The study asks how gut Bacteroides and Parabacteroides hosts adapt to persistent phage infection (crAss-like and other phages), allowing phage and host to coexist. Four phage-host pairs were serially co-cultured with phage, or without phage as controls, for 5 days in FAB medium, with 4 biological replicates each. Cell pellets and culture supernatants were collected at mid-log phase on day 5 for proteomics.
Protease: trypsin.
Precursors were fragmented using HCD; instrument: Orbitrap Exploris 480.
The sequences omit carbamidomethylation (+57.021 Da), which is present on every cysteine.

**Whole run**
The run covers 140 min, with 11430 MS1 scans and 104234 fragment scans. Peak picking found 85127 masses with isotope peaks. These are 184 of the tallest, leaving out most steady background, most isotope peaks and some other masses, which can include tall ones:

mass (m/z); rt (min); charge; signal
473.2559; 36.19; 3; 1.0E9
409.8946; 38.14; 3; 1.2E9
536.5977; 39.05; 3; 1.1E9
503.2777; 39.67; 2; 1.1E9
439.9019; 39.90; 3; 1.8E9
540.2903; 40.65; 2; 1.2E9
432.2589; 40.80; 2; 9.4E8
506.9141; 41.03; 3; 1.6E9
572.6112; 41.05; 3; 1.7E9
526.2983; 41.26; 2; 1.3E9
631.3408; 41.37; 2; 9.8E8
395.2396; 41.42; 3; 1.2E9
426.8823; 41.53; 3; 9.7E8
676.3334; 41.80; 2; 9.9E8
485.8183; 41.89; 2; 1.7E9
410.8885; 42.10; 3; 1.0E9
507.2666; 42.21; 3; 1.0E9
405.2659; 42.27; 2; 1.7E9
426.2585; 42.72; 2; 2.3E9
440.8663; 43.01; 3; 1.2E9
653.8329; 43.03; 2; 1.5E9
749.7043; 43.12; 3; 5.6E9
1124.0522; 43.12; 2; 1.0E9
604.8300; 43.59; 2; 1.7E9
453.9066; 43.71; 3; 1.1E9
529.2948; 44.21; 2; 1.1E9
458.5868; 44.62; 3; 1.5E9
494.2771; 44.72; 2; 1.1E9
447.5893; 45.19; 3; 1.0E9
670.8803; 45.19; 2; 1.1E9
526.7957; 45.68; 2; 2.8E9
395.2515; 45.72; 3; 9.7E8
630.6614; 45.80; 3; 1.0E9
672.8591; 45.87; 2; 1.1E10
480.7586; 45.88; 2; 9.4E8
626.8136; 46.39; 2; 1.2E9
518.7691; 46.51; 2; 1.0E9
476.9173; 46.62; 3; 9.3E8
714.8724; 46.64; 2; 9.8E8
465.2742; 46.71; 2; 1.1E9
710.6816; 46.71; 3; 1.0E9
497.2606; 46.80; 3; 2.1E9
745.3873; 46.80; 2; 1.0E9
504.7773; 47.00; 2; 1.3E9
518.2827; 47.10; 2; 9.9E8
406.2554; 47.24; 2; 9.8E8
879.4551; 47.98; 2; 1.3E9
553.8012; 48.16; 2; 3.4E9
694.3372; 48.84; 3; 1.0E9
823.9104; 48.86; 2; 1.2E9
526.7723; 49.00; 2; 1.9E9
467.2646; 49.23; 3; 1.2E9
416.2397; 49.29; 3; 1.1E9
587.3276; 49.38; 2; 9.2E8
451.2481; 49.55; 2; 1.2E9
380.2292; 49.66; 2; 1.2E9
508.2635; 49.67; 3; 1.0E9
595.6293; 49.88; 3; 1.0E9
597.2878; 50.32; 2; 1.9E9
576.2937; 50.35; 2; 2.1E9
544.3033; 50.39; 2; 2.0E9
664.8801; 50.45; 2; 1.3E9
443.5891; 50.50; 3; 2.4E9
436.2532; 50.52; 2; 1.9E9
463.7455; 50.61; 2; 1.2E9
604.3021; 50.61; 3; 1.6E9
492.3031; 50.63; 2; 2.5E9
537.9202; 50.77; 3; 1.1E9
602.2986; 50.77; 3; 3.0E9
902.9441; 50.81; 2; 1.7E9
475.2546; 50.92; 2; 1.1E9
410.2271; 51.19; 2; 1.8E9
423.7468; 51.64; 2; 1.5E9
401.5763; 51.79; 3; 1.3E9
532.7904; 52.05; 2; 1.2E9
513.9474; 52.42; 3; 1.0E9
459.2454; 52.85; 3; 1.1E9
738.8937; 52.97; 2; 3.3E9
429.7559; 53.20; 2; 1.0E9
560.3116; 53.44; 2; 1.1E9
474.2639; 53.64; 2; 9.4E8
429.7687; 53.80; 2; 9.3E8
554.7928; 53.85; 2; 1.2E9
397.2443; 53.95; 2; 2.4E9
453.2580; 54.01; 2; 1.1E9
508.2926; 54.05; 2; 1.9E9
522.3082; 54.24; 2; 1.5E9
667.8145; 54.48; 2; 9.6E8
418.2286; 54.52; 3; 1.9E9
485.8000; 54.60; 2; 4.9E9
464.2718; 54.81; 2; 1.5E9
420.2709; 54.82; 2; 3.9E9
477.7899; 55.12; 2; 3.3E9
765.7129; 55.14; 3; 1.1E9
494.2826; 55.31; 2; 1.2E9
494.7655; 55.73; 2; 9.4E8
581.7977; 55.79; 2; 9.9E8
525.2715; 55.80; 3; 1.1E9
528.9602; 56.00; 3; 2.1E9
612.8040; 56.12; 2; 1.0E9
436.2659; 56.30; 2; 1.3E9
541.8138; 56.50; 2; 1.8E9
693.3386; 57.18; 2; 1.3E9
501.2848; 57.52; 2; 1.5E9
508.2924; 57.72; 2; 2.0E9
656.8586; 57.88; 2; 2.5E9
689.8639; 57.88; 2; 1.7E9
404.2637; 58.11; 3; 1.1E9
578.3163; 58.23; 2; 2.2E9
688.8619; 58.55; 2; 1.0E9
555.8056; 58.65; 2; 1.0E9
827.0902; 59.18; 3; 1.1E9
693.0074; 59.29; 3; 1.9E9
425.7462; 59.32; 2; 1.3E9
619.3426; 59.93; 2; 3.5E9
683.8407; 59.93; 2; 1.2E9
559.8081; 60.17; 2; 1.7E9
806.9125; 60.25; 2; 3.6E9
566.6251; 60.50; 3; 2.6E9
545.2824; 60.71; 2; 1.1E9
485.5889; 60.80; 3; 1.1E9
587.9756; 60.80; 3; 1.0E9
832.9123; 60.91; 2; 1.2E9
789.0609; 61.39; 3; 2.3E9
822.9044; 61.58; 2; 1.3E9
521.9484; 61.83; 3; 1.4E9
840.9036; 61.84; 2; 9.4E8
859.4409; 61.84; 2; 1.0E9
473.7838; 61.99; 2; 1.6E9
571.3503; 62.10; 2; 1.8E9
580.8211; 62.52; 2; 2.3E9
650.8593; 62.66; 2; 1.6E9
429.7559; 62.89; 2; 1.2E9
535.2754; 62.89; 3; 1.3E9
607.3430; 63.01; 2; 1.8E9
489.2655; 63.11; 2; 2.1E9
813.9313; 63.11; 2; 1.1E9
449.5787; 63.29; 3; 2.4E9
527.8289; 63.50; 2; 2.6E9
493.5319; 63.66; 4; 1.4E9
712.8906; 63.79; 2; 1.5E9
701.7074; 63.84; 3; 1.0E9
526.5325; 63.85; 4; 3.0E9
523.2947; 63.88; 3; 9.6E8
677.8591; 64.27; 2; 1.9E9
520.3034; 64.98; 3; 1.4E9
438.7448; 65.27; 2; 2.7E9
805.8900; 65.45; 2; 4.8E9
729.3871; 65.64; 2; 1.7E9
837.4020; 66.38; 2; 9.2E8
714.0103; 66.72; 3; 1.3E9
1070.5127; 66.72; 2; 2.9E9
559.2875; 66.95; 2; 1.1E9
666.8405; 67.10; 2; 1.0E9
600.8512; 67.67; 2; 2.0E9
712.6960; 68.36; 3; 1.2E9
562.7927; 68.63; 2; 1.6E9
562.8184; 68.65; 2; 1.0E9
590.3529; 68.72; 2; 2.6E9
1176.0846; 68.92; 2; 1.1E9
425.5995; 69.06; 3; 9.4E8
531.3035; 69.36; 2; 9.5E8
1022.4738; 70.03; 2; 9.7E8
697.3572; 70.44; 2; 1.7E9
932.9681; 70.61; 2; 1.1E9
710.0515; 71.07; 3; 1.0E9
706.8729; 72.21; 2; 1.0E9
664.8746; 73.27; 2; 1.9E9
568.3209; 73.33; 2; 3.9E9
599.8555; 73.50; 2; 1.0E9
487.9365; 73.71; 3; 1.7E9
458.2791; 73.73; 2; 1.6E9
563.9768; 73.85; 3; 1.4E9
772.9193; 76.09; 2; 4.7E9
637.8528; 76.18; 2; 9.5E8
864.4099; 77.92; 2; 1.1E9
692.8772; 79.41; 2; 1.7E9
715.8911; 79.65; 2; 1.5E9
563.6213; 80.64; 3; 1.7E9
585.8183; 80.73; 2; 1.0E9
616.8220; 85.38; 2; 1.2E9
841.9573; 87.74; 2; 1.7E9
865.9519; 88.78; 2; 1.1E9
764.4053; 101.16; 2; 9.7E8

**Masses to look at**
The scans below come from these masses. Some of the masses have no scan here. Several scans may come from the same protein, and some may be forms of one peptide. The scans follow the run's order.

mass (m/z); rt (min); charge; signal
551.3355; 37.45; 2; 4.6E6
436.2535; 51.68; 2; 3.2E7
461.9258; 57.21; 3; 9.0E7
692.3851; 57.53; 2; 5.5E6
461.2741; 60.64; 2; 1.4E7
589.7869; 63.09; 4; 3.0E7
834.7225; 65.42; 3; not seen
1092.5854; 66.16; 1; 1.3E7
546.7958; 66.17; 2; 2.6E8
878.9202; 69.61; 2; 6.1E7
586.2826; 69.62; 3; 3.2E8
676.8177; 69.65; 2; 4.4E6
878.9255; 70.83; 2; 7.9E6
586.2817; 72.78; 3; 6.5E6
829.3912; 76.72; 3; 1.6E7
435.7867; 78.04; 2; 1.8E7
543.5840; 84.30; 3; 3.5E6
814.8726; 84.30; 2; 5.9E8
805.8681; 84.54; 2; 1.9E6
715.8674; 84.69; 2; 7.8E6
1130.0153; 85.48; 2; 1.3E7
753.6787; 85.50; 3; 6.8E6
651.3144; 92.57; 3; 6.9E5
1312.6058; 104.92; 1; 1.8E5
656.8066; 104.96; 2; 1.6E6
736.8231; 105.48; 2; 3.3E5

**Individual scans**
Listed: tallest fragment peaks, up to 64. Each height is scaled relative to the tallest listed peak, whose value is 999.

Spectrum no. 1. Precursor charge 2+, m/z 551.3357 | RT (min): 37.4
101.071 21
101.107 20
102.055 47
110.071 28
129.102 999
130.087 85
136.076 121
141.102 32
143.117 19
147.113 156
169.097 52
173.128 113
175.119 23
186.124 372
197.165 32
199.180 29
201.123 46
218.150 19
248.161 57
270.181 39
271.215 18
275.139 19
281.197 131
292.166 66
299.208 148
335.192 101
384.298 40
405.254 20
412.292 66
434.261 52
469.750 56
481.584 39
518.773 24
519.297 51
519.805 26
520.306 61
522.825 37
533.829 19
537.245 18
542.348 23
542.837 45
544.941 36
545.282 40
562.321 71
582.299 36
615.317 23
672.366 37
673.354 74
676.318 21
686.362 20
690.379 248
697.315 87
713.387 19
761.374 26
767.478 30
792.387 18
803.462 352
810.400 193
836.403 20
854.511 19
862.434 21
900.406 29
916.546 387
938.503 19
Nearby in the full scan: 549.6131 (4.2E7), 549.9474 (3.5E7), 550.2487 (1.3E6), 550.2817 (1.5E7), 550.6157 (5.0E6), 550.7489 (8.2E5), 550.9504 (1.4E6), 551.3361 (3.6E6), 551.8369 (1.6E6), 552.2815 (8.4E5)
Match: GKLIQQVSTK (99%)
Matched peaks: {"147.113": "y1", "248.161": "y2", "335.192": "y3", "434.261": "y4", "562.321": "y5", "690.379": "y6", "803.462": "y7", "916.546": "y8", "522.825": "y9 2+", "186.124": "b2", "299.208": "b3", "412.292": "b4", "767.478": "b7", "854.511": "b8", "129.102": "y1-H2O", "130.087": "y1-NH3", "672.366": "y6-H2O", "673.354": "y6-NH3", "169.097": "b2-NH3", "281.197": "b3-H2O", "271.215": "a3", "384.298": "a4", "101.071": "immonium Q", "101.107": "immonium K"}

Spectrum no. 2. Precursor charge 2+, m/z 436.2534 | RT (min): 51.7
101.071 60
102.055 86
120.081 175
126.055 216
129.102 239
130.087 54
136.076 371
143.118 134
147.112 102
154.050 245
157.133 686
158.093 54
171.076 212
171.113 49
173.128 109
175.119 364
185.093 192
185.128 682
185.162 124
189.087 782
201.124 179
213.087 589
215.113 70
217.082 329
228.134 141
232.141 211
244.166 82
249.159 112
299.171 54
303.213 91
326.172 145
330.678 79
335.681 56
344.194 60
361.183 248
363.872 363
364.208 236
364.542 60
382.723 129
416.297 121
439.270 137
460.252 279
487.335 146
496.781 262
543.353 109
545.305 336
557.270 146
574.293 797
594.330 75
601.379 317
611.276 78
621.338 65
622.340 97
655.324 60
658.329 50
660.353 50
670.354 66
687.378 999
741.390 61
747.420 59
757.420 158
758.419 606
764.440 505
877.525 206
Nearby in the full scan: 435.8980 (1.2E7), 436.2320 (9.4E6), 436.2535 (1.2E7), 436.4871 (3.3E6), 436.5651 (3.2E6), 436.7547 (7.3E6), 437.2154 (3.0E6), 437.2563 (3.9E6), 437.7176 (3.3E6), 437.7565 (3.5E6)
Match: LALNVEGR (99%)
Matched peaks: {"175.119": "y1", "232.141": "y2", "361.183": "y3", "460.252": "y4", "574.293": "y5", "687.378": "y6", "344.194": "y6 2+", "758.419": "y7", "185.128": "b2", "158.093": "y1-NH3", "215.113": "y2-NH3", "557.270": "y5-NH3", "670.354": "y6-NH3", "335.681": "y6-NH3 2+", "741.390": "y7-NH3", "157.133": "a2", "299.171": "internal ALN", "102.055": "immonium E"}

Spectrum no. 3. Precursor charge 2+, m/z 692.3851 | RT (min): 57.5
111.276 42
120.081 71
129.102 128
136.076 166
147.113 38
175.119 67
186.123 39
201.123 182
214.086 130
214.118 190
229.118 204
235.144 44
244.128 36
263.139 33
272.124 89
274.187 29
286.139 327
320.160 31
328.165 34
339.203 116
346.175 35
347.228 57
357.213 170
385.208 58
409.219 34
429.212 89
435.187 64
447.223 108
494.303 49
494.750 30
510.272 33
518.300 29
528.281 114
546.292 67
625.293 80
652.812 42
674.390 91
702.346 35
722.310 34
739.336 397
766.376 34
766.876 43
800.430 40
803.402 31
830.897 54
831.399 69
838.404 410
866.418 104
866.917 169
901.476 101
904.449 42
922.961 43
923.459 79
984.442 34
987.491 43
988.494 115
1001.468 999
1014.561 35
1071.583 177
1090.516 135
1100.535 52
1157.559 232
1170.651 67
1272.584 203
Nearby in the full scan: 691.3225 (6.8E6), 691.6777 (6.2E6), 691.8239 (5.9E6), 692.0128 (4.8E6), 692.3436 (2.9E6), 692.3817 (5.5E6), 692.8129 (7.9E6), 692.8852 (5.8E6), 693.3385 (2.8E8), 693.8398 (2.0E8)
Match: VNVGLTYTFGGKK (90%)
Matched peaks: {"147.113": "y1", "800.430": "y7", "901.476": "y8", "1014.561": "y9", "1071.583": "y10", "1170.651": "y11", "214.118": "b2", "129.102": "y1-H2O", "186.123": "a2", "120.081": "immonium F", "136.076": "immonium Y"}
Further peaks fit a co-eluting peptide: IDGVYVNSEYAR, charge 2, m/z 693.34; its peaks: y1 175.119, b2 229.118, b3 286.139, b4 385.208, y3 409.219, y5 625.293, y6 739.336, y7 838.404, y8 1001.468, y9 1100.535, y10 1157.559, y11 1272.584

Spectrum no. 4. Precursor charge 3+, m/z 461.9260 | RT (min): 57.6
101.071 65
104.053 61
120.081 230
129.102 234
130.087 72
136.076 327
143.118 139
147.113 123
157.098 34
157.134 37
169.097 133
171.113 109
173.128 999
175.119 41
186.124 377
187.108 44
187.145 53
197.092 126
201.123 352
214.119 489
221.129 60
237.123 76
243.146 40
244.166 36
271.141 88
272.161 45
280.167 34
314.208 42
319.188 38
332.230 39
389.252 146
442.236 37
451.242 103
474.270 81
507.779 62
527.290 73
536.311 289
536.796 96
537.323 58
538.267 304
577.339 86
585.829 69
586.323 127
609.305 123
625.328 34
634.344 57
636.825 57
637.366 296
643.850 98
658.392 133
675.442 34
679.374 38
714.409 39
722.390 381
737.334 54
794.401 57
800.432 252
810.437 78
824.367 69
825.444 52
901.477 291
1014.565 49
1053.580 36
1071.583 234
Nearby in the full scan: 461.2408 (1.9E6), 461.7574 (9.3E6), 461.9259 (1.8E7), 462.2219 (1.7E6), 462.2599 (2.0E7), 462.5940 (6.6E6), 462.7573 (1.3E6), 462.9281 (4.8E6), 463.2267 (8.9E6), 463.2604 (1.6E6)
The same neutral mass as scan 3, at another charge and at about the same time. Shared peaks include that scan's b2, y1, y7, y8, y9 and y10.
Match: VNVGLTYTFGGKK (99%)
Matched peaks: {"147.113": "y1", "332.230": "y3", "389.252": "y4", "637.366": "y6", "319.188": "y6 2+", "800.432": "y7", "901.477": "y8", "451.242": "y8 2+", "1014.565": "y9", "507.779": "y9 2+", "1071.583": "y10", "585.829": "y11 2+", "214.119": "b2", "129.102": "y1-H2O", "130.087": "y1-NH3", "442.236": "y8-H2O 2+", "1053.580": "y10-H2O", "527.290": "y10-H2O 2+", "634.344": "y12-NH3 2+", "197.092": "b2-NH3", "186.124": "a2", "143.118": "internal GL-CO", "157.098": "internal VG", "171.113": "internal GL", "243.146": "internal GGK", "271.141": "internal NVG", "272.161": "internal GLT", "120.081": "immonium F", "136.076": "immonium Y"}
Further peaks fit a co-eluting peptide: TVLAPM[Oxidation]FK, charge 2, m/z 461.76; its peaks: b2 201.123, b3 314.208, y4 538.267, y5 609.305, y6 722.390

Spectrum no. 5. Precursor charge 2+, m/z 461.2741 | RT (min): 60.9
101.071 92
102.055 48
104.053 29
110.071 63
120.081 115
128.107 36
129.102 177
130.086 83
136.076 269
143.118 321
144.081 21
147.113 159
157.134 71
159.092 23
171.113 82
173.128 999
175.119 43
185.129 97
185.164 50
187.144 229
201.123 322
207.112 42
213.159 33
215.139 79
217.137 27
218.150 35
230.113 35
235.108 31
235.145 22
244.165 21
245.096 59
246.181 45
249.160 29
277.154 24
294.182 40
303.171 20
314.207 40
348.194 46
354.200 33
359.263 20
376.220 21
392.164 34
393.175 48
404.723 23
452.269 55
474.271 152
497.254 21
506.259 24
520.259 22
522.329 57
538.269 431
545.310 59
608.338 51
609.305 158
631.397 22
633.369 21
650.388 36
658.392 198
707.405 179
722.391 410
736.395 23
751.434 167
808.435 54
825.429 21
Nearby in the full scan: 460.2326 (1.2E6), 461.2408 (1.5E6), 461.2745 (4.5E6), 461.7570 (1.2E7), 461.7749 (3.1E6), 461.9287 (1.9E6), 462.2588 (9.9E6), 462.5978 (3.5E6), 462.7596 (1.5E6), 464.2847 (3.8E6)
Match: GLTQYLVK (90%)
Matched peaks: {"147.113": "y1", "246.181": "y2", "359.263": "y3", "522.329": "y4", "650.388": "y5", "751.434": "y6", "376.220": "y6 2+", "171.113": "b2", "129.102": "y1-H2O", "130.086": "y1-NH3", "143.118": "a2", "244.165": "a3", "452.269": "precursor-H2O 2+", "393.175": "internal TQY", "506.259": "internal LTQY", "101.071": "immonium Q", "136.076": "immonium Y"}
Further peaks fit a co-eluting peptide: TVLAPM[Oxidation]FK, charge 2, m/z 461.76; its peaks: b2 201.123, y2 294.182, b3 314.207, y4 538.269, y5 609.305, y6 722.391

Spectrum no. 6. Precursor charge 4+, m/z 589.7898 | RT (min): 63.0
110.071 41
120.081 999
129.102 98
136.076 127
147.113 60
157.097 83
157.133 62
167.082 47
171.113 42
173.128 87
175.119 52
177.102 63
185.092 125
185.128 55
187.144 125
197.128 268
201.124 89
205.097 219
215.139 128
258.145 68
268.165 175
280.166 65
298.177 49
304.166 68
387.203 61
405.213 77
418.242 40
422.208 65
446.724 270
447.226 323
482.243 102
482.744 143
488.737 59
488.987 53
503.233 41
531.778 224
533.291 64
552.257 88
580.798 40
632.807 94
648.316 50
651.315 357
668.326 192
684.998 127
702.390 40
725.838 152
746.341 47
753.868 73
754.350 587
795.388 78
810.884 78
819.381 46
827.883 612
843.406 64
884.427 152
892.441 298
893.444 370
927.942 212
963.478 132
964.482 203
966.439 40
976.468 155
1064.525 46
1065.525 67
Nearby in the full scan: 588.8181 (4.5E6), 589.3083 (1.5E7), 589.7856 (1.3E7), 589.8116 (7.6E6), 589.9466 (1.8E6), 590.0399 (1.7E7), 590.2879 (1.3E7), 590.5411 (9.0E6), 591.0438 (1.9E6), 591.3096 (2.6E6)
Match: FGVTPSIFGDASDCRKAEATAR (99%)
Matched peaks: {"175.119": "y1", "418.242": "y4", "531.778": "y9 2+", "632.807": "y11 2+", "422.208": "y11 3+", "668.326": "y12 2+", "725.838": "y13 2+", "754.350": "y14 2+", "503.233": "y14 3+", "827.883": "y15 2+", "552.257": "y15 3+", "884.427": "y16 2+", "927.942": "y17 2+", "976.468": "y18 2+", "651.315": "y18 3+", "684.998": "y19 3+", "205.097": "b2", "304.166": "b3", "405.213": "b4", "387.203": "b4-H2O", "177.102": "a2", "129.102": "internal GV-CO", "157.097": "internal GV", "167.082": "internal PS-H2O", "173.128": "internal VT-CO", "185.092": "internal PS", "201.124": "internal VT", "258.145": "internal GVT", "280.166": "internal VTP-H2O", "298.177": "internal VTP", "120.081": "immonium F"}
Further peaks fit a co-eluting peptide: LTAPFDGSIEK, charge 2, m/z 589.31; its peaks: y1 147.113, b2 215.139, y5 533.291, y6 648.316, y7 795.388, y8 892.441, y9 963.478, y10 1064.525

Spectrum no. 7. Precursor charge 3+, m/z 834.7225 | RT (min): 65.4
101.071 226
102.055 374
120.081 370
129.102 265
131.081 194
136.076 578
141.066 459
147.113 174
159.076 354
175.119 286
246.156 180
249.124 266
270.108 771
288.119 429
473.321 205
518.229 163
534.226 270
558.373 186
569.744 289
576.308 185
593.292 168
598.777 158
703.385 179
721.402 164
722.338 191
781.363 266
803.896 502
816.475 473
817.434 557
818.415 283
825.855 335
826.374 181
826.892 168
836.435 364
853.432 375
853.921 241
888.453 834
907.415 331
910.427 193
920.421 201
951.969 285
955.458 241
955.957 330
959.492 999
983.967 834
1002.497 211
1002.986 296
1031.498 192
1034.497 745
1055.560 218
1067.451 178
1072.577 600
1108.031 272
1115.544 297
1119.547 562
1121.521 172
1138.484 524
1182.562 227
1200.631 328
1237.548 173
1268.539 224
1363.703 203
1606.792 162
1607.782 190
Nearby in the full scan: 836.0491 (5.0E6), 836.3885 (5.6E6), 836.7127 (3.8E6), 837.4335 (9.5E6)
Match: GTEFTGGM[Oxidation]VGDAYQLAANDDVKAR (99%)
Matched peaks: {"175.119": "y1", "246.156": "y2", "473.321": "y4", "888.453": "y8", "959.492": "y9", "1072.577": "y10", "1200.631": "y11", "1363.703": "y12", "1606.792": "y15", "803.896": "y15 2+", "853.432": "y16 2+", "955.458": "y18 2+", "983.967": "y19 2+", "1034.497": "y20 2+", "1108.031": "y21 2+", "159.076": "b2", "288.119": "b3", "1055.560": "y10-NH3", "951.969": "y19-CH4SO 2+", "1002.497": "y20-CH4SO 2+", "141.066": "b2-H2O", "270.108": "b3-H2O", "518.229": "b5-H2O", "131.081": "a2", "249.124": "internal FT", "101.071": "immonium Q", "102.055": "immonium E", "120.081": "immonium F", "136.076": "immonium Y", "955.957": "y18 2+ isotope", "1607.782": "y15 isotope"}

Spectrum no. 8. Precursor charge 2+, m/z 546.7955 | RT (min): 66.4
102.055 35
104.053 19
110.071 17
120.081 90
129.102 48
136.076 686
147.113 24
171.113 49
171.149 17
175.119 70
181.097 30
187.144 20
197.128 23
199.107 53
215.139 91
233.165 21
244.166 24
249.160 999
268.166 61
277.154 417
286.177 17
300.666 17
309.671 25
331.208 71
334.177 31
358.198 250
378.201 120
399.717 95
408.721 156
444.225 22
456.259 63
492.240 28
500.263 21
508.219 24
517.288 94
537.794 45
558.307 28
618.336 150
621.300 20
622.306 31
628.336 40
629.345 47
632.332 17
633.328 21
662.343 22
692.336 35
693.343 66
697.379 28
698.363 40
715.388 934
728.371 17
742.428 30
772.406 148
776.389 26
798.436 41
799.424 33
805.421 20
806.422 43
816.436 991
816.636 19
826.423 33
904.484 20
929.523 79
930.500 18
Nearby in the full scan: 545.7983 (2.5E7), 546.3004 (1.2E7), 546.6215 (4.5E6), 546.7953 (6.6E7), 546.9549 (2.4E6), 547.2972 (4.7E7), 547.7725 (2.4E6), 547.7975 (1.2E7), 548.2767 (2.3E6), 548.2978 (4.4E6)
Match: YITPTWGVR (99%)
Matched peaks: {"175.119": "y1", "331.208": "y3", "517.288": "y4", "618.336": "y5", "309.671": "y5 2+", "715.388": "y6", "358.198": "y6 2+", "816.436": "y7", "408.721": "y7 2+", "929.523": "y8", "277.154": "b2", "378.201": "b3", "500.263": "y4-NH3", "300.666": "y5-H2O 2+", "697.379": "y6-H2O", "698.363": "y6-NH3", "399.717": "y7-H2O 2+", "456.259": "y8-H2O 2+", "249.160": "a2", "537.794": "precursor-H2O 2+", "171.113": "internal TP-CO", "181.097": "internal TP-H2O", "187.144": "internal IT-CO", "197.128": "internal IT-H2O", "199.107": "internal TP", "215.139": "internal IT", "444.225": "internal TWGV", "136.076": "immonium Y"}
Further peaks fit a co-eluting peptide: ATILALGEM[Oxidation]R, charge 2, m/z 545.80; its peaks: b3 286.177, y4 508.219, y5 621.300, y6 692.336, y7 805.421

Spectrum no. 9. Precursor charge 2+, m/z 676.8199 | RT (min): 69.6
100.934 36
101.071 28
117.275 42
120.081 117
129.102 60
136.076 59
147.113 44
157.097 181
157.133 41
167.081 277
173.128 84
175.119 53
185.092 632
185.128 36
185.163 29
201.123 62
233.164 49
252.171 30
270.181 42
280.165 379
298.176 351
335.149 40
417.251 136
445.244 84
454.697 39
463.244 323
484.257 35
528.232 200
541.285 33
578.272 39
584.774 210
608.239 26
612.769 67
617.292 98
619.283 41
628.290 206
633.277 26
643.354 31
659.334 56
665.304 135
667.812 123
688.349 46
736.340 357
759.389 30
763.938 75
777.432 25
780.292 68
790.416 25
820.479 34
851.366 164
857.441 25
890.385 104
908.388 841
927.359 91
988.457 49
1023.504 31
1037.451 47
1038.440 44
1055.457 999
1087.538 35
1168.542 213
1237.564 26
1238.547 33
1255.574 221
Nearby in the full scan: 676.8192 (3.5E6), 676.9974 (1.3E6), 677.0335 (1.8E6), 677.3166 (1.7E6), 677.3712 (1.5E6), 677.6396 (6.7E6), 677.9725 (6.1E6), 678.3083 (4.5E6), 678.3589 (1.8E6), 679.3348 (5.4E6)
Match: PSIFGDASDCRK (99%)
Matched peaks: {"147.113": "y1", "463.244": "y3", "578.272": "y4", "665.304": "y5", "736.340": "y6", "851.366": "y7", "908.388": "y8", "454.697": "y8 2+", "1055.457": "y9", "528.232": "y9 2+", "1168.542": "y10", "584.774": "y10 2+", "1255.574": "y11", "628.290": "y11 2+", "185.092": "b2", "298.176": "b3", "445.244": "b4", "617.292": "b6", "890.385": "b9", "129.102": "y1-H2O", "1037.451": "y9-H2O", "1038.440": "y9-NH3", "1237.564": "y11-H2O", "1238.547": "y11-NH3", "619.283": "y11-H2O 2+", "167.081": "b2-H2O", "280.165": "b3-H2O", "484.257": "b5-H2O", "157.097": "a2", "270.181": "a3", "417.251": "a4", "667.812": "precursor-H2O 2+", "173.128": "internal SI-CO", "201.123": "internal SI", "120.081": "immonium F"}

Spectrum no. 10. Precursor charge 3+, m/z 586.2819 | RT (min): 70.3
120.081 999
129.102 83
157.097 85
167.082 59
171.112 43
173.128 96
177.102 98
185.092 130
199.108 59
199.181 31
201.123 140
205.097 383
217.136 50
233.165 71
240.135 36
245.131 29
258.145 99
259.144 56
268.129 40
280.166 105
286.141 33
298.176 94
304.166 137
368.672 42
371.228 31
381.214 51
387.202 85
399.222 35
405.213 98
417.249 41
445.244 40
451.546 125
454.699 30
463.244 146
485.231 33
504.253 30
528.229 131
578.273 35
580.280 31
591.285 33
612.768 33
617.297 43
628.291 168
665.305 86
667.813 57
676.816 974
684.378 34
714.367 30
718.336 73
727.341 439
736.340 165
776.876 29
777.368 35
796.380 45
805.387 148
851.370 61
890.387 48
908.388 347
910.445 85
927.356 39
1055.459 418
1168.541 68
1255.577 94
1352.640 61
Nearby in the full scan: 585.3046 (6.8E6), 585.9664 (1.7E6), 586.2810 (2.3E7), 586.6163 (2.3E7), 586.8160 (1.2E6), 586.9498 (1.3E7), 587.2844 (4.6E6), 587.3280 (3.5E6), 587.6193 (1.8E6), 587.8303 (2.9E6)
Against scan 9, the neutral mass is about 404.20 Da heavier. The two peak together, so the shorter may have broken off the longer in the ion source. The peaks in common include that scan's y7, y8, y8 2+, y9, y9 2+, y10, y11 and y11 2+.
Match: FGVTPSIFGDASDCRK (99%)
Matched peaks: {"463.244": "y3", "578.273": "y4", "665.305": "y5", "736.340": "y6", "368.672": "y6 2+", "851.370": "y7", "908.388": "y8", "454.699": "y8 2+", "1055.459": "y9", "528.229": "y9 2+", "1168.541": "y10", "1255.577": "y11", "628.291": "y11 2+", "676.816": "y12 2+", "727.341": "y13 2+", "485.231": "y13 3+", "776.876": "y14 2+", "805.387": "y15 2+", "205.097": "b2", "304.166": "b3", "405.213": "b4", "129.102": "y1-H2O", "718.336": "y6-H2O", "890.387": "y8-H2O", "667.813": "y12-H2O 2+", "796.380": "y15-H2O 2+", "387.202": "b4-H2O", "684.378": "b7-H2O", "177.102": "a2", "580.280": "precursor-H2O 3+", "157.097": "internal GV", "167.082": "internal PS-H2O", "171.112": "internal TP-CO", "173.128": "internal VT-CO", "185.092": "internal PS", "199.108": "internal TP", "201.123": "internal VT", "240.135": "internal GVT-H2O", "258.145": "internal GVT", "268.129": "internal TPS-H2O", "280.166": "internal VTP-H2O", "286.141": "internal TPS", "298.176": "internal VTP", "399.222": "internal TPSI", "445.244": "internal PSIF", "617.297": "internal PSIFGD", "120.081": "immonium F"}

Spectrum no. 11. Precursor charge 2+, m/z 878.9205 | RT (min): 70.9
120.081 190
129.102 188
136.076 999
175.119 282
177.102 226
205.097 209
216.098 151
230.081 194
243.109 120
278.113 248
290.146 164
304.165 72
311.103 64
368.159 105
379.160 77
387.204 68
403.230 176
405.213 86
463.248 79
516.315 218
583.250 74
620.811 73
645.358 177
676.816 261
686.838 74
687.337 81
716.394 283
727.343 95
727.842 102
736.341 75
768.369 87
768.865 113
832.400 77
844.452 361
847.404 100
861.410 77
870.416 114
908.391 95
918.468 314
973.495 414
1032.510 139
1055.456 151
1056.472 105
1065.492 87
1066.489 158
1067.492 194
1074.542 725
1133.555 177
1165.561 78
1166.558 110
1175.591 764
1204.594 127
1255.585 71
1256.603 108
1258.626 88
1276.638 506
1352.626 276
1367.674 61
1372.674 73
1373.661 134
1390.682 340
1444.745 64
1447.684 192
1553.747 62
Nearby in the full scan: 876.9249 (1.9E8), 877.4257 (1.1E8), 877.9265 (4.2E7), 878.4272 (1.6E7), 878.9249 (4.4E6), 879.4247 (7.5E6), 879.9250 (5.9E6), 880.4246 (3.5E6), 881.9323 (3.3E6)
Same neutral mass as scan 10, in a different charge state. Shared peaks include that scan's b4, y3, y6, y8, y9, y11, y12 2+ and y13 2+.
Match: FGVTPSIFGDASDCRK (99%)
Matched peaks: {"463.248": "y3", "736.341": "y6", "908.391": "y8", "1055.456": "y9", "1255.585": "y11", "1352.626": "y12", "676.816": "y12 2+", "727.343": "y13 2+", "205.097": "b2", "304.165": "b3", "405.213": "b4", "129.102": "y1-H2O", "768.369": "y14-NH3 2+", "387.204": "b4-H2O", "177.102": "a2", "120.081": "immonium F", "727.842": "y13 2+ isotope", "768.865": "y14-NH3 2+ isotope"}

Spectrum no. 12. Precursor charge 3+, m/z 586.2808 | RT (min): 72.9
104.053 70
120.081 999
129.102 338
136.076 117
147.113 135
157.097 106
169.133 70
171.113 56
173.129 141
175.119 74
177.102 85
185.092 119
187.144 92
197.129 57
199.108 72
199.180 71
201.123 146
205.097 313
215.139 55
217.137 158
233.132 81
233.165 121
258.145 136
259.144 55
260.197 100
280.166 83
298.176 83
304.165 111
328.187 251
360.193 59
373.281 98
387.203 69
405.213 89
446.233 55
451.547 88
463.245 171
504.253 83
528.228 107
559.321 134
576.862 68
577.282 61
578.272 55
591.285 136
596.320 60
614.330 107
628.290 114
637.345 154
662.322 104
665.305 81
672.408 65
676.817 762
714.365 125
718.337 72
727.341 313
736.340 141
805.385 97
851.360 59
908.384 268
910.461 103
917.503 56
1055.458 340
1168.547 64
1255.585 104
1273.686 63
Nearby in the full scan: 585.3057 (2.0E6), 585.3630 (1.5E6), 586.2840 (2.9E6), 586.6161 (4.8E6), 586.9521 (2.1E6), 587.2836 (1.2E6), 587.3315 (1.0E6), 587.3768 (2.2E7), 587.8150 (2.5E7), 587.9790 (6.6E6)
The same precursor as scan 10, but 3 min later. Shared peaks include that scan's y9, y9 2+, y10, y11, y11 2+, y12 2+, y13 2+ and y15 2+.
Match: FGVTPSIFGDASDCRK (99%)
Matched peaks: {"147.113": "y1", "463.245": "y3", "578.272": "y4", "665.305": "y5", "736.340": "y6", "851.360": "y7", "908.384": "y8", "1055.458": "y9", "528.228": "y9 2+", "1168.547": "y10", "1255.585": "y11", "628.290": "y11 2+", "676.817": "y12 2+", "727.341": "y13 2+", "805.385": "y15 2+", "205.097": "b2", "304.165": "b3", "405.213": "b4", "129.102": "y1-H2O", "718.337": "y6-H2O", "387.203": "b4-H2O", "177.102": "a2", "157.097": "internal GV", "171.113": "internal TP-CO", "173.129": "internal VT-CO", "185.092": "internal PS", "199.108": "internal TP", "201.123": "internal VT", "258.145": "internal GVT", "280.166": "internal VTP-H2O", "298.176": "internal VTP", "120.081": "immonium F"}

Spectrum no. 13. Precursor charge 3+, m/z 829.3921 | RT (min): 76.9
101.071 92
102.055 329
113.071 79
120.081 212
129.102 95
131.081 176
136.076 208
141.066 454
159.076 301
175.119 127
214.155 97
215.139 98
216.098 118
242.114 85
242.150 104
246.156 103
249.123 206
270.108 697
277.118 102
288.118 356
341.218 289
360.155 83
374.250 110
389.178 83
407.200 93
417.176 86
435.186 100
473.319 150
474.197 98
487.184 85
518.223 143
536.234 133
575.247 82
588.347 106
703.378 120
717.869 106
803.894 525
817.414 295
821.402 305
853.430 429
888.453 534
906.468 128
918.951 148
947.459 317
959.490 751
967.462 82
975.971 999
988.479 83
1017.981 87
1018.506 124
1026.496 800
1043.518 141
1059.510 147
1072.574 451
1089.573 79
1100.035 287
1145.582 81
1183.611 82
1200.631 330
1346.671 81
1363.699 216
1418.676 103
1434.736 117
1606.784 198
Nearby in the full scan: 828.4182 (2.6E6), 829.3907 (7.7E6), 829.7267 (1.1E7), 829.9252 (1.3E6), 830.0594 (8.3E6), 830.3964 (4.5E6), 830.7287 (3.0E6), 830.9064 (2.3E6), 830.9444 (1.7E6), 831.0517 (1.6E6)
Compared with scan 7, the neutral mass is about 15.99 Da lighter. Recurring here: that scan's y8, y9, y10, y11, y12, y15, y15 2+ and y16 2+. Moved by the same mass, divided by the ion's charge: that scan's y18 2+ to 947.459, y19 2+ to 975.971, y20 2+ to 1026.496, y21 2+ to 1100.035.
Match: GTEFTGGMVGDAYQLAANDDVKAR (99%)
Matched peaks: {"175.119": "y1", "246.156": "y2", "374.250": "y3", "473.319": "y4", "588.347": "y5", "703.378": "y6", "817.414": "y7", "888.453": "y8", "959.490": "y9", "1072.574": "y10", "1200.631": "y11", "1363.699": "y12", "1434.736": "y13", "717.869": "y13 2+", "1606.784": "y15", "803.894": "y15 2+", "853.430": "y16 2+", "918.951": "y17 2+", "947.459": "y18 2+", "975.971": "y19 2+", "1026.496": "y20 2+", "1100.035": "y21 2+", "159.076": "b2", "288.118": "b3", "435.186": "b4", "536.234": "b5", "1183.611": "y11-NH3", "1346.671": "y12-NH3", "967.462": "y19-NH3 2+", "1017.981": "y20-NH3 2+", "141.066": "b2-H2O", "270.108": "b3-H2O", "417.176": "b4-H2O", "518.223": "b5-H2O", "575.247": "b6-H2O", "131.081": "a2", "214.155": "internal QL-CO", "216.098": "internal TGG", "242.150": "internal QL", "249.123": "internal FT", "277.118": "internal EF", "101.071": "immonium Q", "102.055": "immonium E", "120.081": "immonium F", "136.076": "immonium Y"}

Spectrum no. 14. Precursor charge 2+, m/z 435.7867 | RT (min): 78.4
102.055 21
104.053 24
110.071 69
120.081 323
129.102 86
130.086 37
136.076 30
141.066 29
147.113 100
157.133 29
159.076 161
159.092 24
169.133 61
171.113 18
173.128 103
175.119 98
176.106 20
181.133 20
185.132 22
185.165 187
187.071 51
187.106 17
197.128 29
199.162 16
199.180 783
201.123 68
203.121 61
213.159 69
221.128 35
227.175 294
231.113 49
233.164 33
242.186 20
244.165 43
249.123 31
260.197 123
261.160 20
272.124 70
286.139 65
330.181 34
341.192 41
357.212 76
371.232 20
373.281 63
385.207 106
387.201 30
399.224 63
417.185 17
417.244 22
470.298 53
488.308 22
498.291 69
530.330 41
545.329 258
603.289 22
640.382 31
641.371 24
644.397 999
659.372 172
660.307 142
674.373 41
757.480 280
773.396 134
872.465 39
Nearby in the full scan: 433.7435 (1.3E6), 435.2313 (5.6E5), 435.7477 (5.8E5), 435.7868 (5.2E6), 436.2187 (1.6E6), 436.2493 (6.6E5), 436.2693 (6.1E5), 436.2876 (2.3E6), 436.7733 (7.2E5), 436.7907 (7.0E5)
Match: LLVGDILK (75%); else LIVGDIIK (25%)
Matched peaks (best match): {"147.113": "y1", "260.197": "y2", "373.281": "y3", "488.308": "y4", "545.329": "y5", "644.397": "y6", "757.480": "y7", "227.175": "b2", "498.291": "b5", "129.102": "y1-H2O", "130.086": "y1-NH3", "242.186": "y2-H2O", "470.298": "y4-H2O", "199.180": "a2", "185.165": "internal LV-CO", "213.159": "internal LV", "272.124": "internal VGD", "286.139": "internal GDI", "385.207": "internal LVGD", "399.224": "internal GDIL"}
Further peaks fit a co-eluting peptide: DAFTVLGFDHGK, charge 3, m/z 436.22; its peaks: b2 187.071, y3 341.192, y5 603.289, y6 660.307, y7 773.396, y8 872.465

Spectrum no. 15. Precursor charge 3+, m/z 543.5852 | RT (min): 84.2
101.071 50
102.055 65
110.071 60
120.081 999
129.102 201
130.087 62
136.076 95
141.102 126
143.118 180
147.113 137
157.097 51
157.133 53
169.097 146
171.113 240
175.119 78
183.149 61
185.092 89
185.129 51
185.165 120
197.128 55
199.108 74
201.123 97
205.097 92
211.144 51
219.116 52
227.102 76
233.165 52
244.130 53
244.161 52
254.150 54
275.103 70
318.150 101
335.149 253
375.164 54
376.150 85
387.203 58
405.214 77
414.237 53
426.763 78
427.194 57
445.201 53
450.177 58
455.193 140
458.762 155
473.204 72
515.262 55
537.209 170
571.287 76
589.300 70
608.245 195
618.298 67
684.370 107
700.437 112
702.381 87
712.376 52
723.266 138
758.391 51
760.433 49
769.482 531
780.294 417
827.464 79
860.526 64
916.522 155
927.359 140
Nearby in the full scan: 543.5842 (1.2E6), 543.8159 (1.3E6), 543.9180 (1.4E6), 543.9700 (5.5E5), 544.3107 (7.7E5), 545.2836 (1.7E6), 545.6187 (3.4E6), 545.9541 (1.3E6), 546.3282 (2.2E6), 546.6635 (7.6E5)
Compared with scan 12, the neutral mass is about 128.09 Da lighter. The peaks in common include scan 12's b2 and b4. Moved by the same mass: that scan's y3 to 335.149 (y2 here), y4 to 450.177 (y3 here), y5 to 537.209 (y4 here), y6 to 608.245 (y5 here), y7 to 723.266 (y6 here).
Match: FGVTPSIFGDASDCR (99%)
Matched peaks: {"175.119": "y1", "335.149": "y2", "450.177": "y3", "537.209": "y4", "608.245": "y5", "723.266": "y6", "780.294": "y7", "927.359": "y8", "205.097": "b2", "405.214": "b4", "589.300": "b6", "702.381": "b7", "387.203": "b4-H2O", "571.287": "b6-H2O", "684.370": "b7-H2O", "120.081": "immonium F"}

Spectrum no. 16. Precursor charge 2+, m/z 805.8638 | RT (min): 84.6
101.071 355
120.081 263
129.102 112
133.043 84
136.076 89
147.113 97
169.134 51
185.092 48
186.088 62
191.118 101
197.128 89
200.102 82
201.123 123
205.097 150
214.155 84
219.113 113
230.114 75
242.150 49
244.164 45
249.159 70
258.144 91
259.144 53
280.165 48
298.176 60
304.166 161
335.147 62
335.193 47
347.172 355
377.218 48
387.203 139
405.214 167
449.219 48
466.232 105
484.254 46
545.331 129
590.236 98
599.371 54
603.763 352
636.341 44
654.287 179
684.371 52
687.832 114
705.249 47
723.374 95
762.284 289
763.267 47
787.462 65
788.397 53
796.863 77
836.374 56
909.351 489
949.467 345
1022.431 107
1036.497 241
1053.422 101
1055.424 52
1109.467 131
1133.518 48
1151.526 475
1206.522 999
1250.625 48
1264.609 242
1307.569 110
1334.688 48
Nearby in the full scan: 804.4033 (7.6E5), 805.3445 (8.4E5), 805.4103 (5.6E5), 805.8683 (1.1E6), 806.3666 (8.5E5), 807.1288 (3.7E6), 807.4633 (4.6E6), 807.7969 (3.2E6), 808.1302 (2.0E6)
Relative to scan 15, this peptide measures about 18.02 Da lighter. The peaks in common include that scan's b2, b4 and y2. Moved by the same mass: scan 15's y5 to 590.236, y7 to 762.284, y8 to 909.351.
Match: FGVTPSIFGDASD[Dehydrated]CR (55%); else FGVTPSIFGDAS[Dehydrated]DCR (30%)
Matched peaks (best match): {"335.147": "y2", "590.236": "y5", "762.284": "y7", "909.351": "y8", "1022.431": "y9", "1109.467": "y10", "1206.522": "y11", "603.763": "y11 2+", "1307.569": "y12", "654.287": "y12 2+", "205.097": "b2", "304.166": "b3", "405.214": "b4", "387.203": "b4-H2O", "484.254": "b5-H2O", "684.371": "b7-H2O", "377.218": "a4", "796.863": "precursor-H2O 2+", "185.092": "internal PS", "201.123": "internal VT", "258.144": "internal GVT", "280.165": "internal VTP-H2O", "298.176": "internal VTP", "120.081": "immonium F", "133.043": "immonium C(cam)"}

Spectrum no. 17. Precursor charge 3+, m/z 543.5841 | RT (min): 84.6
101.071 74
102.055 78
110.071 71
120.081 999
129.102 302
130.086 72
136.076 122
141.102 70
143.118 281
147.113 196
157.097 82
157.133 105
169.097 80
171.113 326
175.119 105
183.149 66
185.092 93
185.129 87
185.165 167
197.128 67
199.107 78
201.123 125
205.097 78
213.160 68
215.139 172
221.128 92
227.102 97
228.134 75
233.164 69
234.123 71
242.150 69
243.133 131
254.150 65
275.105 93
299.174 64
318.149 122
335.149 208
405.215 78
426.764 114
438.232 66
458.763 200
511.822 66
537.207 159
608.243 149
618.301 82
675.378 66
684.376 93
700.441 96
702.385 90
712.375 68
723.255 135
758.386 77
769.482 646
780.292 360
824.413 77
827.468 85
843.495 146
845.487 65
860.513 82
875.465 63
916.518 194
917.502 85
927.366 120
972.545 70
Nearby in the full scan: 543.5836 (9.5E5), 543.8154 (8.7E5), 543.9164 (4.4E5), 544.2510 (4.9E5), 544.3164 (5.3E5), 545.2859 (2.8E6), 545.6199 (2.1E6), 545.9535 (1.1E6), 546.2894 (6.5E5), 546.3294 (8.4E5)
The same precursor as scan 15 and at about the same time. The peaks in common include that scan's b4, b7, y1, y2, y4, y5, y7 and y8.
Match: FGVTPSIFGDASDCR (99%)
Matched peaks: {"175.119": "y1", "335.149": "y2", "537.207": "y4", "608.243": "y5", "780.292": "y7", "927.366": "y8", "205.097": "b2", "405.215": "b4", "702.385": "b7", "684.376": "b7-H2O", "120.081": "immonium F"}

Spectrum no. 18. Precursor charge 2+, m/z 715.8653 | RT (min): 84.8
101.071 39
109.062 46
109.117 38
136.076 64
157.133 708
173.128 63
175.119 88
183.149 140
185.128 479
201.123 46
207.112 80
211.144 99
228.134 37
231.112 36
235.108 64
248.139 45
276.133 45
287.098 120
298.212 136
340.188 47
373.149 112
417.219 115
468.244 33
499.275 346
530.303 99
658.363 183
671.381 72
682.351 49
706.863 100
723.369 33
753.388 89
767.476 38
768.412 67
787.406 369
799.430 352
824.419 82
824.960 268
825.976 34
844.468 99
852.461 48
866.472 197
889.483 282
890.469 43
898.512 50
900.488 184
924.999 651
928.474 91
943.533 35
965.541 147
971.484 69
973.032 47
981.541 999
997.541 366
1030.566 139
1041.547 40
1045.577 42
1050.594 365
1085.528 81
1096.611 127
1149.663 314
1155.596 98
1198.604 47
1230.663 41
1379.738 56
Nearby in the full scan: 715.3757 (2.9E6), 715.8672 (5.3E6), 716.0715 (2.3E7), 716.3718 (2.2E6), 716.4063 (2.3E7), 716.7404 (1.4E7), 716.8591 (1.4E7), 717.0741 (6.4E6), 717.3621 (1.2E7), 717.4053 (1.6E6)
Match: QFNLEPADIIDR (90%)
Matched peaks: {"175.119": "y1", "799.430": "y7", "928.474": "y8", "1041.547": "y9", "1155.596": "y10", "276.133": "b2", "373.149": "b3-NH3", "101.071": "a1", "248.139": "a2", "706.863": "precursor-H2O 2+"}
Further peaks fit a co-eluting peptide: AILAEIRPADVPLEQLNQR, charge 3, m/z 716.07; its peaks: b2 185.128, b3 298.212, y3 417.219, y4 530.303, y5 658.363, b7 767.476, y6 787.406, y7 900.488, y8 997.541, b10 1050.594, y9 1096.611, b11 1149.663

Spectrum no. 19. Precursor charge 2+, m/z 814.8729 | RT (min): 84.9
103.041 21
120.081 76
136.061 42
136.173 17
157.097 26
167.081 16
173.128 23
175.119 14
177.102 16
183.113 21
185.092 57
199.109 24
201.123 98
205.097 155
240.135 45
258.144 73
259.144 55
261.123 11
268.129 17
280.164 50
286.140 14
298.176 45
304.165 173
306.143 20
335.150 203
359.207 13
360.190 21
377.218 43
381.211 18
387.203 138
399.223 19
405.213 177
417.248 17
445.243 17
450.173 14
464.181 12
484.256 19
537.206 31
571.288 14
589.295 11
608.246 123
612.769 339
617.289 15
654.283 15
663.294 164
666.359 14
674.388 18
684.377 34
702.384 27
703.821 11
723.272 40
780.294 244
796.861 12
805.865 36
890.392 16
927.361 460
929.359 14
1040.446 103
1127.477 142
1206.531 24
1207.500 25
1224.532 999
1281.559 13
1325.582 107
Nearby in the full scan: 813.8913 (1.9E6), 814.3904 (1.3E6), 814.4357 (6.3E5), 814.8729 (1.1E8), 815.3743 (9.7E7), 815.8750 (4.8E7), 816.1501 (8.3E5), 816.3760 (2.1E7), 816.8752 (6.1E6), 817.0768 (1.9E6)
The same neutral mass as scan 17, at another charge and at about the same time. Shared peaks include scan 17's b4, b7, y1, y2, y4, y5, y7 and y8.
Match: FGVTPSIFGDASDCR (99%)
Matched peaks: {"175.119": "y1", "335.150": "y2", "450.173": "y3", "537.206": "y4", "608.246": "y5", "723.272": "y6", "780.294": "y7", "927.361": "y8", "464.181": "y8 2+", "1040.446": "y9", "1127.477": "y10", "1224.532": "y11", "612.769": "y11 2+", "1325.582": "y12", "663.294": "y12 2+", "205.097": "b2", "304.165": "b3", "405.213": "b4", "589.295": "b6", "702.384": "b7", "1206.531": "y11-H2O", "1207.500": "y11-NH3", "654.283": "y12-H2O 2+", "703.821": "y13-H2O 2+", "387.203": "b4-H2O", "484.256": "b5-H2O", "571.288": "b6-H2O", "684.377": "b7-H2O", "177.102": "a2", "377.218": "a4", "674.388": "a7", "805.865": "precursor-H2O 2+", "157.097": "internal GV", "167.081": "internal PS-H2O", "173.128": "internal VT-CO", "183.113": "internal VT-H2O", "185.092": "internal PS", "199.109": "internal TP", "201.123": "internal VT", "240.135": "internal GVT-H2O", "258.144": "internal GVT", "268.129": "internal TPS-H2O", "280.164": "internal VTP-H2O", "286.140": "internal TPS", "298.176": "internal VTP", "399.223": "internal TPSI", "445.243": "internal PSIF", "617.289": "internal PSIFGD", "120.081": "immonium F"}

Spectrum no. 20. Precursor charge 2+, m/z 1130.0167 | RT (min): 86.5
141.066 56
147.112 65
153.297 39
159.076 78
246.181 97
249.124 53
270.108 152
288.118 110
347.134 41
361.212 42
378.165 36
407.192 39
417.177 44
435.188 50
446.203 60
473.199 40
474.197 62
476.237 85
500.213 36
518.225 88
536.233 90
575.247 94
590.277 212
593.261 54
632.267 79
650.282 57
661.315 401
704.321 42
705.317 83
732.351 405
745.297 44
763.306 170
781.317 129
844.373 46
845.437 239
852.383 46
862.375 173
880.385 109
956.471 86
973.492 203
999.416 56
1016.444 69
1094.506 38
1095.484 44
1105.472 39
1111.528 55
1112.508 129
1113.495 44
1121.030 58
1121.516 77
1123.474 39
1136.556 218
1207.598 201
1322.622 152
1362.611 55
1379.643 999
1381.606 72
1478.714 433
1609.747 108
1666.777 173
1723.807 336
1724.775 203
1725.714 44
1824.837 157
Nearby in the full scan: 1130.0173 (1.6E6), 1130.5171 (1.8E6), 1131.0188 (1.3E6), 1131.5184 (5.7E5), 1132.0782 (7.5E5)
Relative to scan 13, the neutral mass is about 227.14 Da lighter. Shared peaks include scan 13's b2, b3, b4 and b5. Moved by the same mass: that scan's y3 to 147.112 (y1 here), y4 to 246.181 (y2 here), y5 to 361.212 (y3 here), y6 to 476.237 (y4 here), y7 to 590.277 (y5 here).
Match: GTEFTGGMVGDAYQLAANDDVK (99%)
Matched peaks: {"147.112": "y1", "246.181": "y2", "361.212": "y3", "476.237": "y4", "590.277": "y5", "661.315": "y6", "732.351": "y7", "845.437": "y8", "973.492": "y9", "1136.556": "y10", "1207.598": "y11", "1322.622": "y12", "1379.643": "y13", "1478.714": "y14", "1609.747": "y15", "1666.777": "y16", "1723.807": "y17", "1824.837": "y18", "159.076": "b2", "288.118": "b3", "435.188": "b4", "536.233": "b5", "593.261": "b6", "650.282": "b7", "781.317": "b8", "880.385": "b9", "1123.474": "b12", "956.471": "y9-NH3", "1362.611": "y13-NH3", "141.066": "b2-H2O", "270.108": "b3-H2O", "417.177": "b4-H2O", "518.225": "b5-H2O", "575.247": "b6-H2O", "632.267": "b7-H2O", "763.306": "b8-H2O", "862.375": "b9-H2O", "1105.472": "b12-H2O", "407.192": "a4", "1095.484": "a12", "1121.516": "precursor-NH3 2+", "249.124": "internal FT", "378.165": "internal TEF"}

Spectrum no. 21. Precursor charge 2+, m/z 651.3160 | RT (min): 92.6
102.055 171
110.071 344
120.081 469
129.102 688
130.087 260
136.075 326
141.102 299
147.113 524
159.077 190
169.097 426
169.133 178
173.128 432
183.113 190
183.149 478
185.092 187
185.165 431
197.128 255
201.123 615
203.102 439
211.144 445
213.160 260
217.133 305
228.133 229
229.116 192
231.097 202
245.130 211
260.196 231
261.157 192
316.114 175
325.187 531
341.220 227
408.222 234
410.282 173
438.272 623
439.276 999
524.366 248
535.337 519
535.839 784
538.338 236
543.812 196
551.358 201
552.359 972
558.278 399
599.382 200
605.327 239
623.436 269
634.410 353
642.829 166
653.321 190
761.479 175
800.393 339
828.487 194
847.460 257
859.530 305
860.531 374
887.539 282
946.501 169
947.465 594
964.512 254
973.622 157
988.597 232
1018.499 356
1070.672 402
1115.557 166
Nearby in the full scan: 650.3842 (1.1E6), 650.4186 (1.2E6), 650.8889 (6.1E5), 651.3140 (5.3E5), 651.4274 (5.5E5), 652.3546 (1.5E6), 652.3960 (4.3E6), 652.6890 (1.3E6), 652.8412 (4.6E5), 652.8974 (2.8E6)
Match: DAPAFFDYVTR (80%)
Matched peaks: {"653.321": "y5", "800.393": "y6", "947.465": "y7", "1018.499": "y8", "1115.557": "y9", "558.278": "y9 2+", "159.077": "a2", "120.081": "immonium F", "136.075": "immonium Y"}

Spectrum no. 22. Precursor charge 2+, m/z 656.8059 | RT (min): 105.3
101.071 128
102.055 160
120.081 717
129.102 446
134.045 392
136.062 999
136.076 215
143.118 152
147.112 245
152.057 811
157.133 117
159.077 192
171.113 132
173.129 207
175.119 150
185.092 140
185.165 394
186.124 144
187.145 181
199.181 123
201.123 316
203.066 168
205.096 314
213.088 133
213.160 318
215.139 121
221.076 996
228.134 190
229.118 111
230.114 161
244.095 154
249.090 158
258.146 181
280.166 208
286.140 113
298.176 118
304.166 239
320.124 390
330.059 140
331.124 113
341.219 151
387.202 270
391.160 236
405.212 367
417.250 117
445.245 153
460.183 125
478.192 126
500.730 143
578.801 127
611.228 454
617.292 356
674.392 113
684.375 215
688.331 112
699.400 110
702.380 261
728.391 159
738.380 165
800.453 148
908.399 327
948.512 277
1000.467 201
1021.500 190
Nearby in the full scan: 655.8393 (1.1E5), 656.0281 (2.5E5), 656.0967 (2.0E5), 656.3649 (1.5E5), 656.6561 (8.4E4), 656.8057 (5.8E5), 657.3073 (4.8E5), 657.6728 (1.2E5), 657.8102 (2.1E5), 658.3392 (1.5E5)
Relative to scan 17, the neutral mass is about 316.13 Da lighter. The peaks in common include that scan's b2, b4 and b7. Shifted by that mass: scan 17's y4 to 221.076 (y2 here), y8 to 611.228 (y6 here).
Match: FGVTPSIFGDASD (99%)
Matched peaks: {"134.045": "y1", "221.076": "y2", "611.228": "y6", "908.399": "y9", "205.096": "b2", "304.166": "b3", "405.212": "b4", "702.380": "b7", "1021.500": "b10", "203.066": "y2-H2O", "387.202": "b4-H2O", "684.375": "b7-H2O", "258.146": "internal GVT", "280.166": "internal VTP-H2O", "286.140": "internal TPS", "298.176": "internal VTP", "320.124": "internal FGD", "331.124": "internal GDAS", "391.160": "internal FGDA", "445.245": "internal PSIF", "617.292": "internal PSIFGD", "120.081": "immonium F"}

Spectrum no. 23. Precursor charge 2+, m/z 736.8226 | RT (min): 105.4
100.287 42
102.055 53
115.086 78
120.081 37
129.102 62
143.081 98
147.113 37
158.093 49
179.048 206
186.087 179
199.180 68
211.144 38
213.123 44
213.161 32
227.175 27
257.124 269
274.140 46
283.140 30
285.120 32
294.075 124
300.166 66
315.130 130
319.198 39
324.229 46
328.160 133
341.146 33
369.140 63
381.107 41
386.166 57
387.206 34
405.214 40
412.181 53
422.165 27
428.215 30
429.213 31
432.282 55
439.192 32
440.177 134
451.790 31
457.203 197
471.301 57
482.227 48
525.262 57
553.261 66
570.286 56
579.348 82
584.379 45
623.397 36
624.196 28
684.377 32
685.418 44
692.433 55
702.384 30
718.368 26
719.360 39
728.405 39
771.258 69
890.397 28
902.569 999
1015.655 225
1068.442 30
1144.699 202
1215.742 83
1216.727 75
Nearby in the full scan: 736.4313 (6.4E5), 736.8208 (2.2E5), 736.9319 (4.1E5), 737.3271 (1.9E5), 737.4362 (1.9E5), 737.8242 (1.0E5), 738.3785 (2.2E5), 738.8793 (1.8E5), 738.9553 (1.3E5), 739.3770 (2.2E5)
Against scan 17, this peptide measures about 156.10 Da lighter. The peaks in common include scan 17's b4 and b7. Shifted by that mass: scan 17's y2 to 179.048 (y1 here), y4 to 381.107 (y3 here), y7 to 624.196 (y6 here), y8 to 771.258 (y7 here).
Match: FGVTPSIFGDASDC (90%)
Matched peaks: {"179.048": "y1", "294.075": "y2", "381.107": "y3", "624.196": "y6", "771.258": "y7", "1068.442": "y10", "405.214": "b4", "702.384": "b7", "387.206": "b4-H2O", "684.377": "b7-H2O", "120.081": "immonium F"}

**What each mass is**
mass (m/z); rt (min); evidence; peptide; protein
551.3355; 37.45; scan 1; GKLIQQVSTK; ATPase (A0A415N9S1)
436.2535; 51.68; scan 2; LALNVEGR; OmpA family protein (A0A3E4I2T6)
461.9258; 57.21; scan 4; VNVGLTYTFGGKK; OmpA family protein (A0A3E4I2T6)
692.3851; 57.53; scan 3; VNVGLTYTFGGKK; OmpA family protein (A0A3E4I2T6)
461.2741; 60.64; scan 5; GLTQYLVK; nifJ
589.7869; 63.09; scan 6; FGVTPSIFGDASDCRKAEATAR; OmpA family protein (A0A3E4I2T6)
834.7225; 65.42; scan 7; GTEFTGGM[Oxidation]VGDAYQLAANDDVKAR; OmpA family protein (A0A3E4I2T6)
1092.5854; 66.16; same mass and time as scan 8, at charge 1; YITPTWGVR; OmpA family protein (A0A3E4I2T6)
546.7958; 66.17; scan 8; YITPTWGVR; OmpA family protein (A0A3E4I2T6)
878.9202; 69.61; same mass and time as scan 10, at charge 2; FGVTPSIFGDASDCRK; OmpA family protein (A0A3E4I2T6)
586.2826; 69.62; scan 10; FGVTPSIFGDASDCRK; OmpA family protein (A0A3E4I2T6)
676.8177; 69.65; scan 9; PSIFGDASDCRK; OmpA family protein (A0A3E4I2T6)
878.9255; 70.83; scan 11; FGVTPSIFGDASDCRK; OmpA family protein (A0A3E4I2T6)
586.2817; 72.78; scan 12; FGVTPSIFGDASDCRK; OmpA family protein (A0A3E4I2T6)
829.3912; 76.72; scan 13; GTEFTGGMVGDAYQLAANDDVKAR; OmpA family protein (A0A3E4I2T6)
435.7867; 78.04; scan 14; LLVGDILK (I or L uncertain); ATPase (A0A415N9S1)
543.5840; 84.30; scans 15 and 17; FGVTPSIFGDASDCR; OmpA family protein (A0A3E4I2T6)
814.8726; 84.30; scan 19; FGVTPSIFGDASDCR; OmpA family protein (A0A3E4I2T6)
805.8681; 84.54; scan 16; FGVTPSIFGDASD[Dehydrated]CR (site uncertain); OmpA family protein (A0A3E4I2T6)
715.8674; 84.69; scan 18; QFNLEPADIIDR; ATPase (A0A415N9S1)
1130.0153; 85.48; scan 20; GTEFTGGMVGDAYQLAANDDVK; OmpA family protein (A0A3E4I2T6)
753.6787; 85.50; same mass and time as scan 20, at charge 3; GTEFTGGMVGDAYQLAANDDVK; OmpA family protein (A0A3E4I2T6)
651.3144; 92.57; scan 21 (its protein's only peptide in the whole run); DAPAFFDYVTR (uncertain); Glycosyl hydrolases family 2, sugar binding domain (A0A6N2X9B1), if the peptide is right (rests on one peptide)
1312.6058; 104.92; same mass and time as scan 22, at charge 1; FGVTPSIFGDASD; OmpA family protein (A0A3E4I2T6)
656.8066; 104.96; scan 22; FGVTPSIFGDASD; OmpA family protein (A0A3E4I2T6)
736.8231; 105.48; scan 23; FGVTPSIFGDASDC; OmpA family protein (A0A3E4I2T6)

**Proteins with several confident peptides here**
- Scans 1, 14 and 18: 3 peptides of ATPase (DWZ95_09925, A0A415N9S1, Bacteroides intestinalis). These scans cover residues 20-29, 153-160 and 174-185 of its 283 residues.
- Scans 2, 3, 4, 6, 7, 8, 9, 10, 11, 12, 13, 15, 16, 17, 19, 20, 22 and 23: 11 peptides of OmpA family protein (DWX27_06550, A0A3E4I2T6, Bacteroides intestinalis). These scans cover residues 66-74, 147-170 and 187-229 of its 385 residues.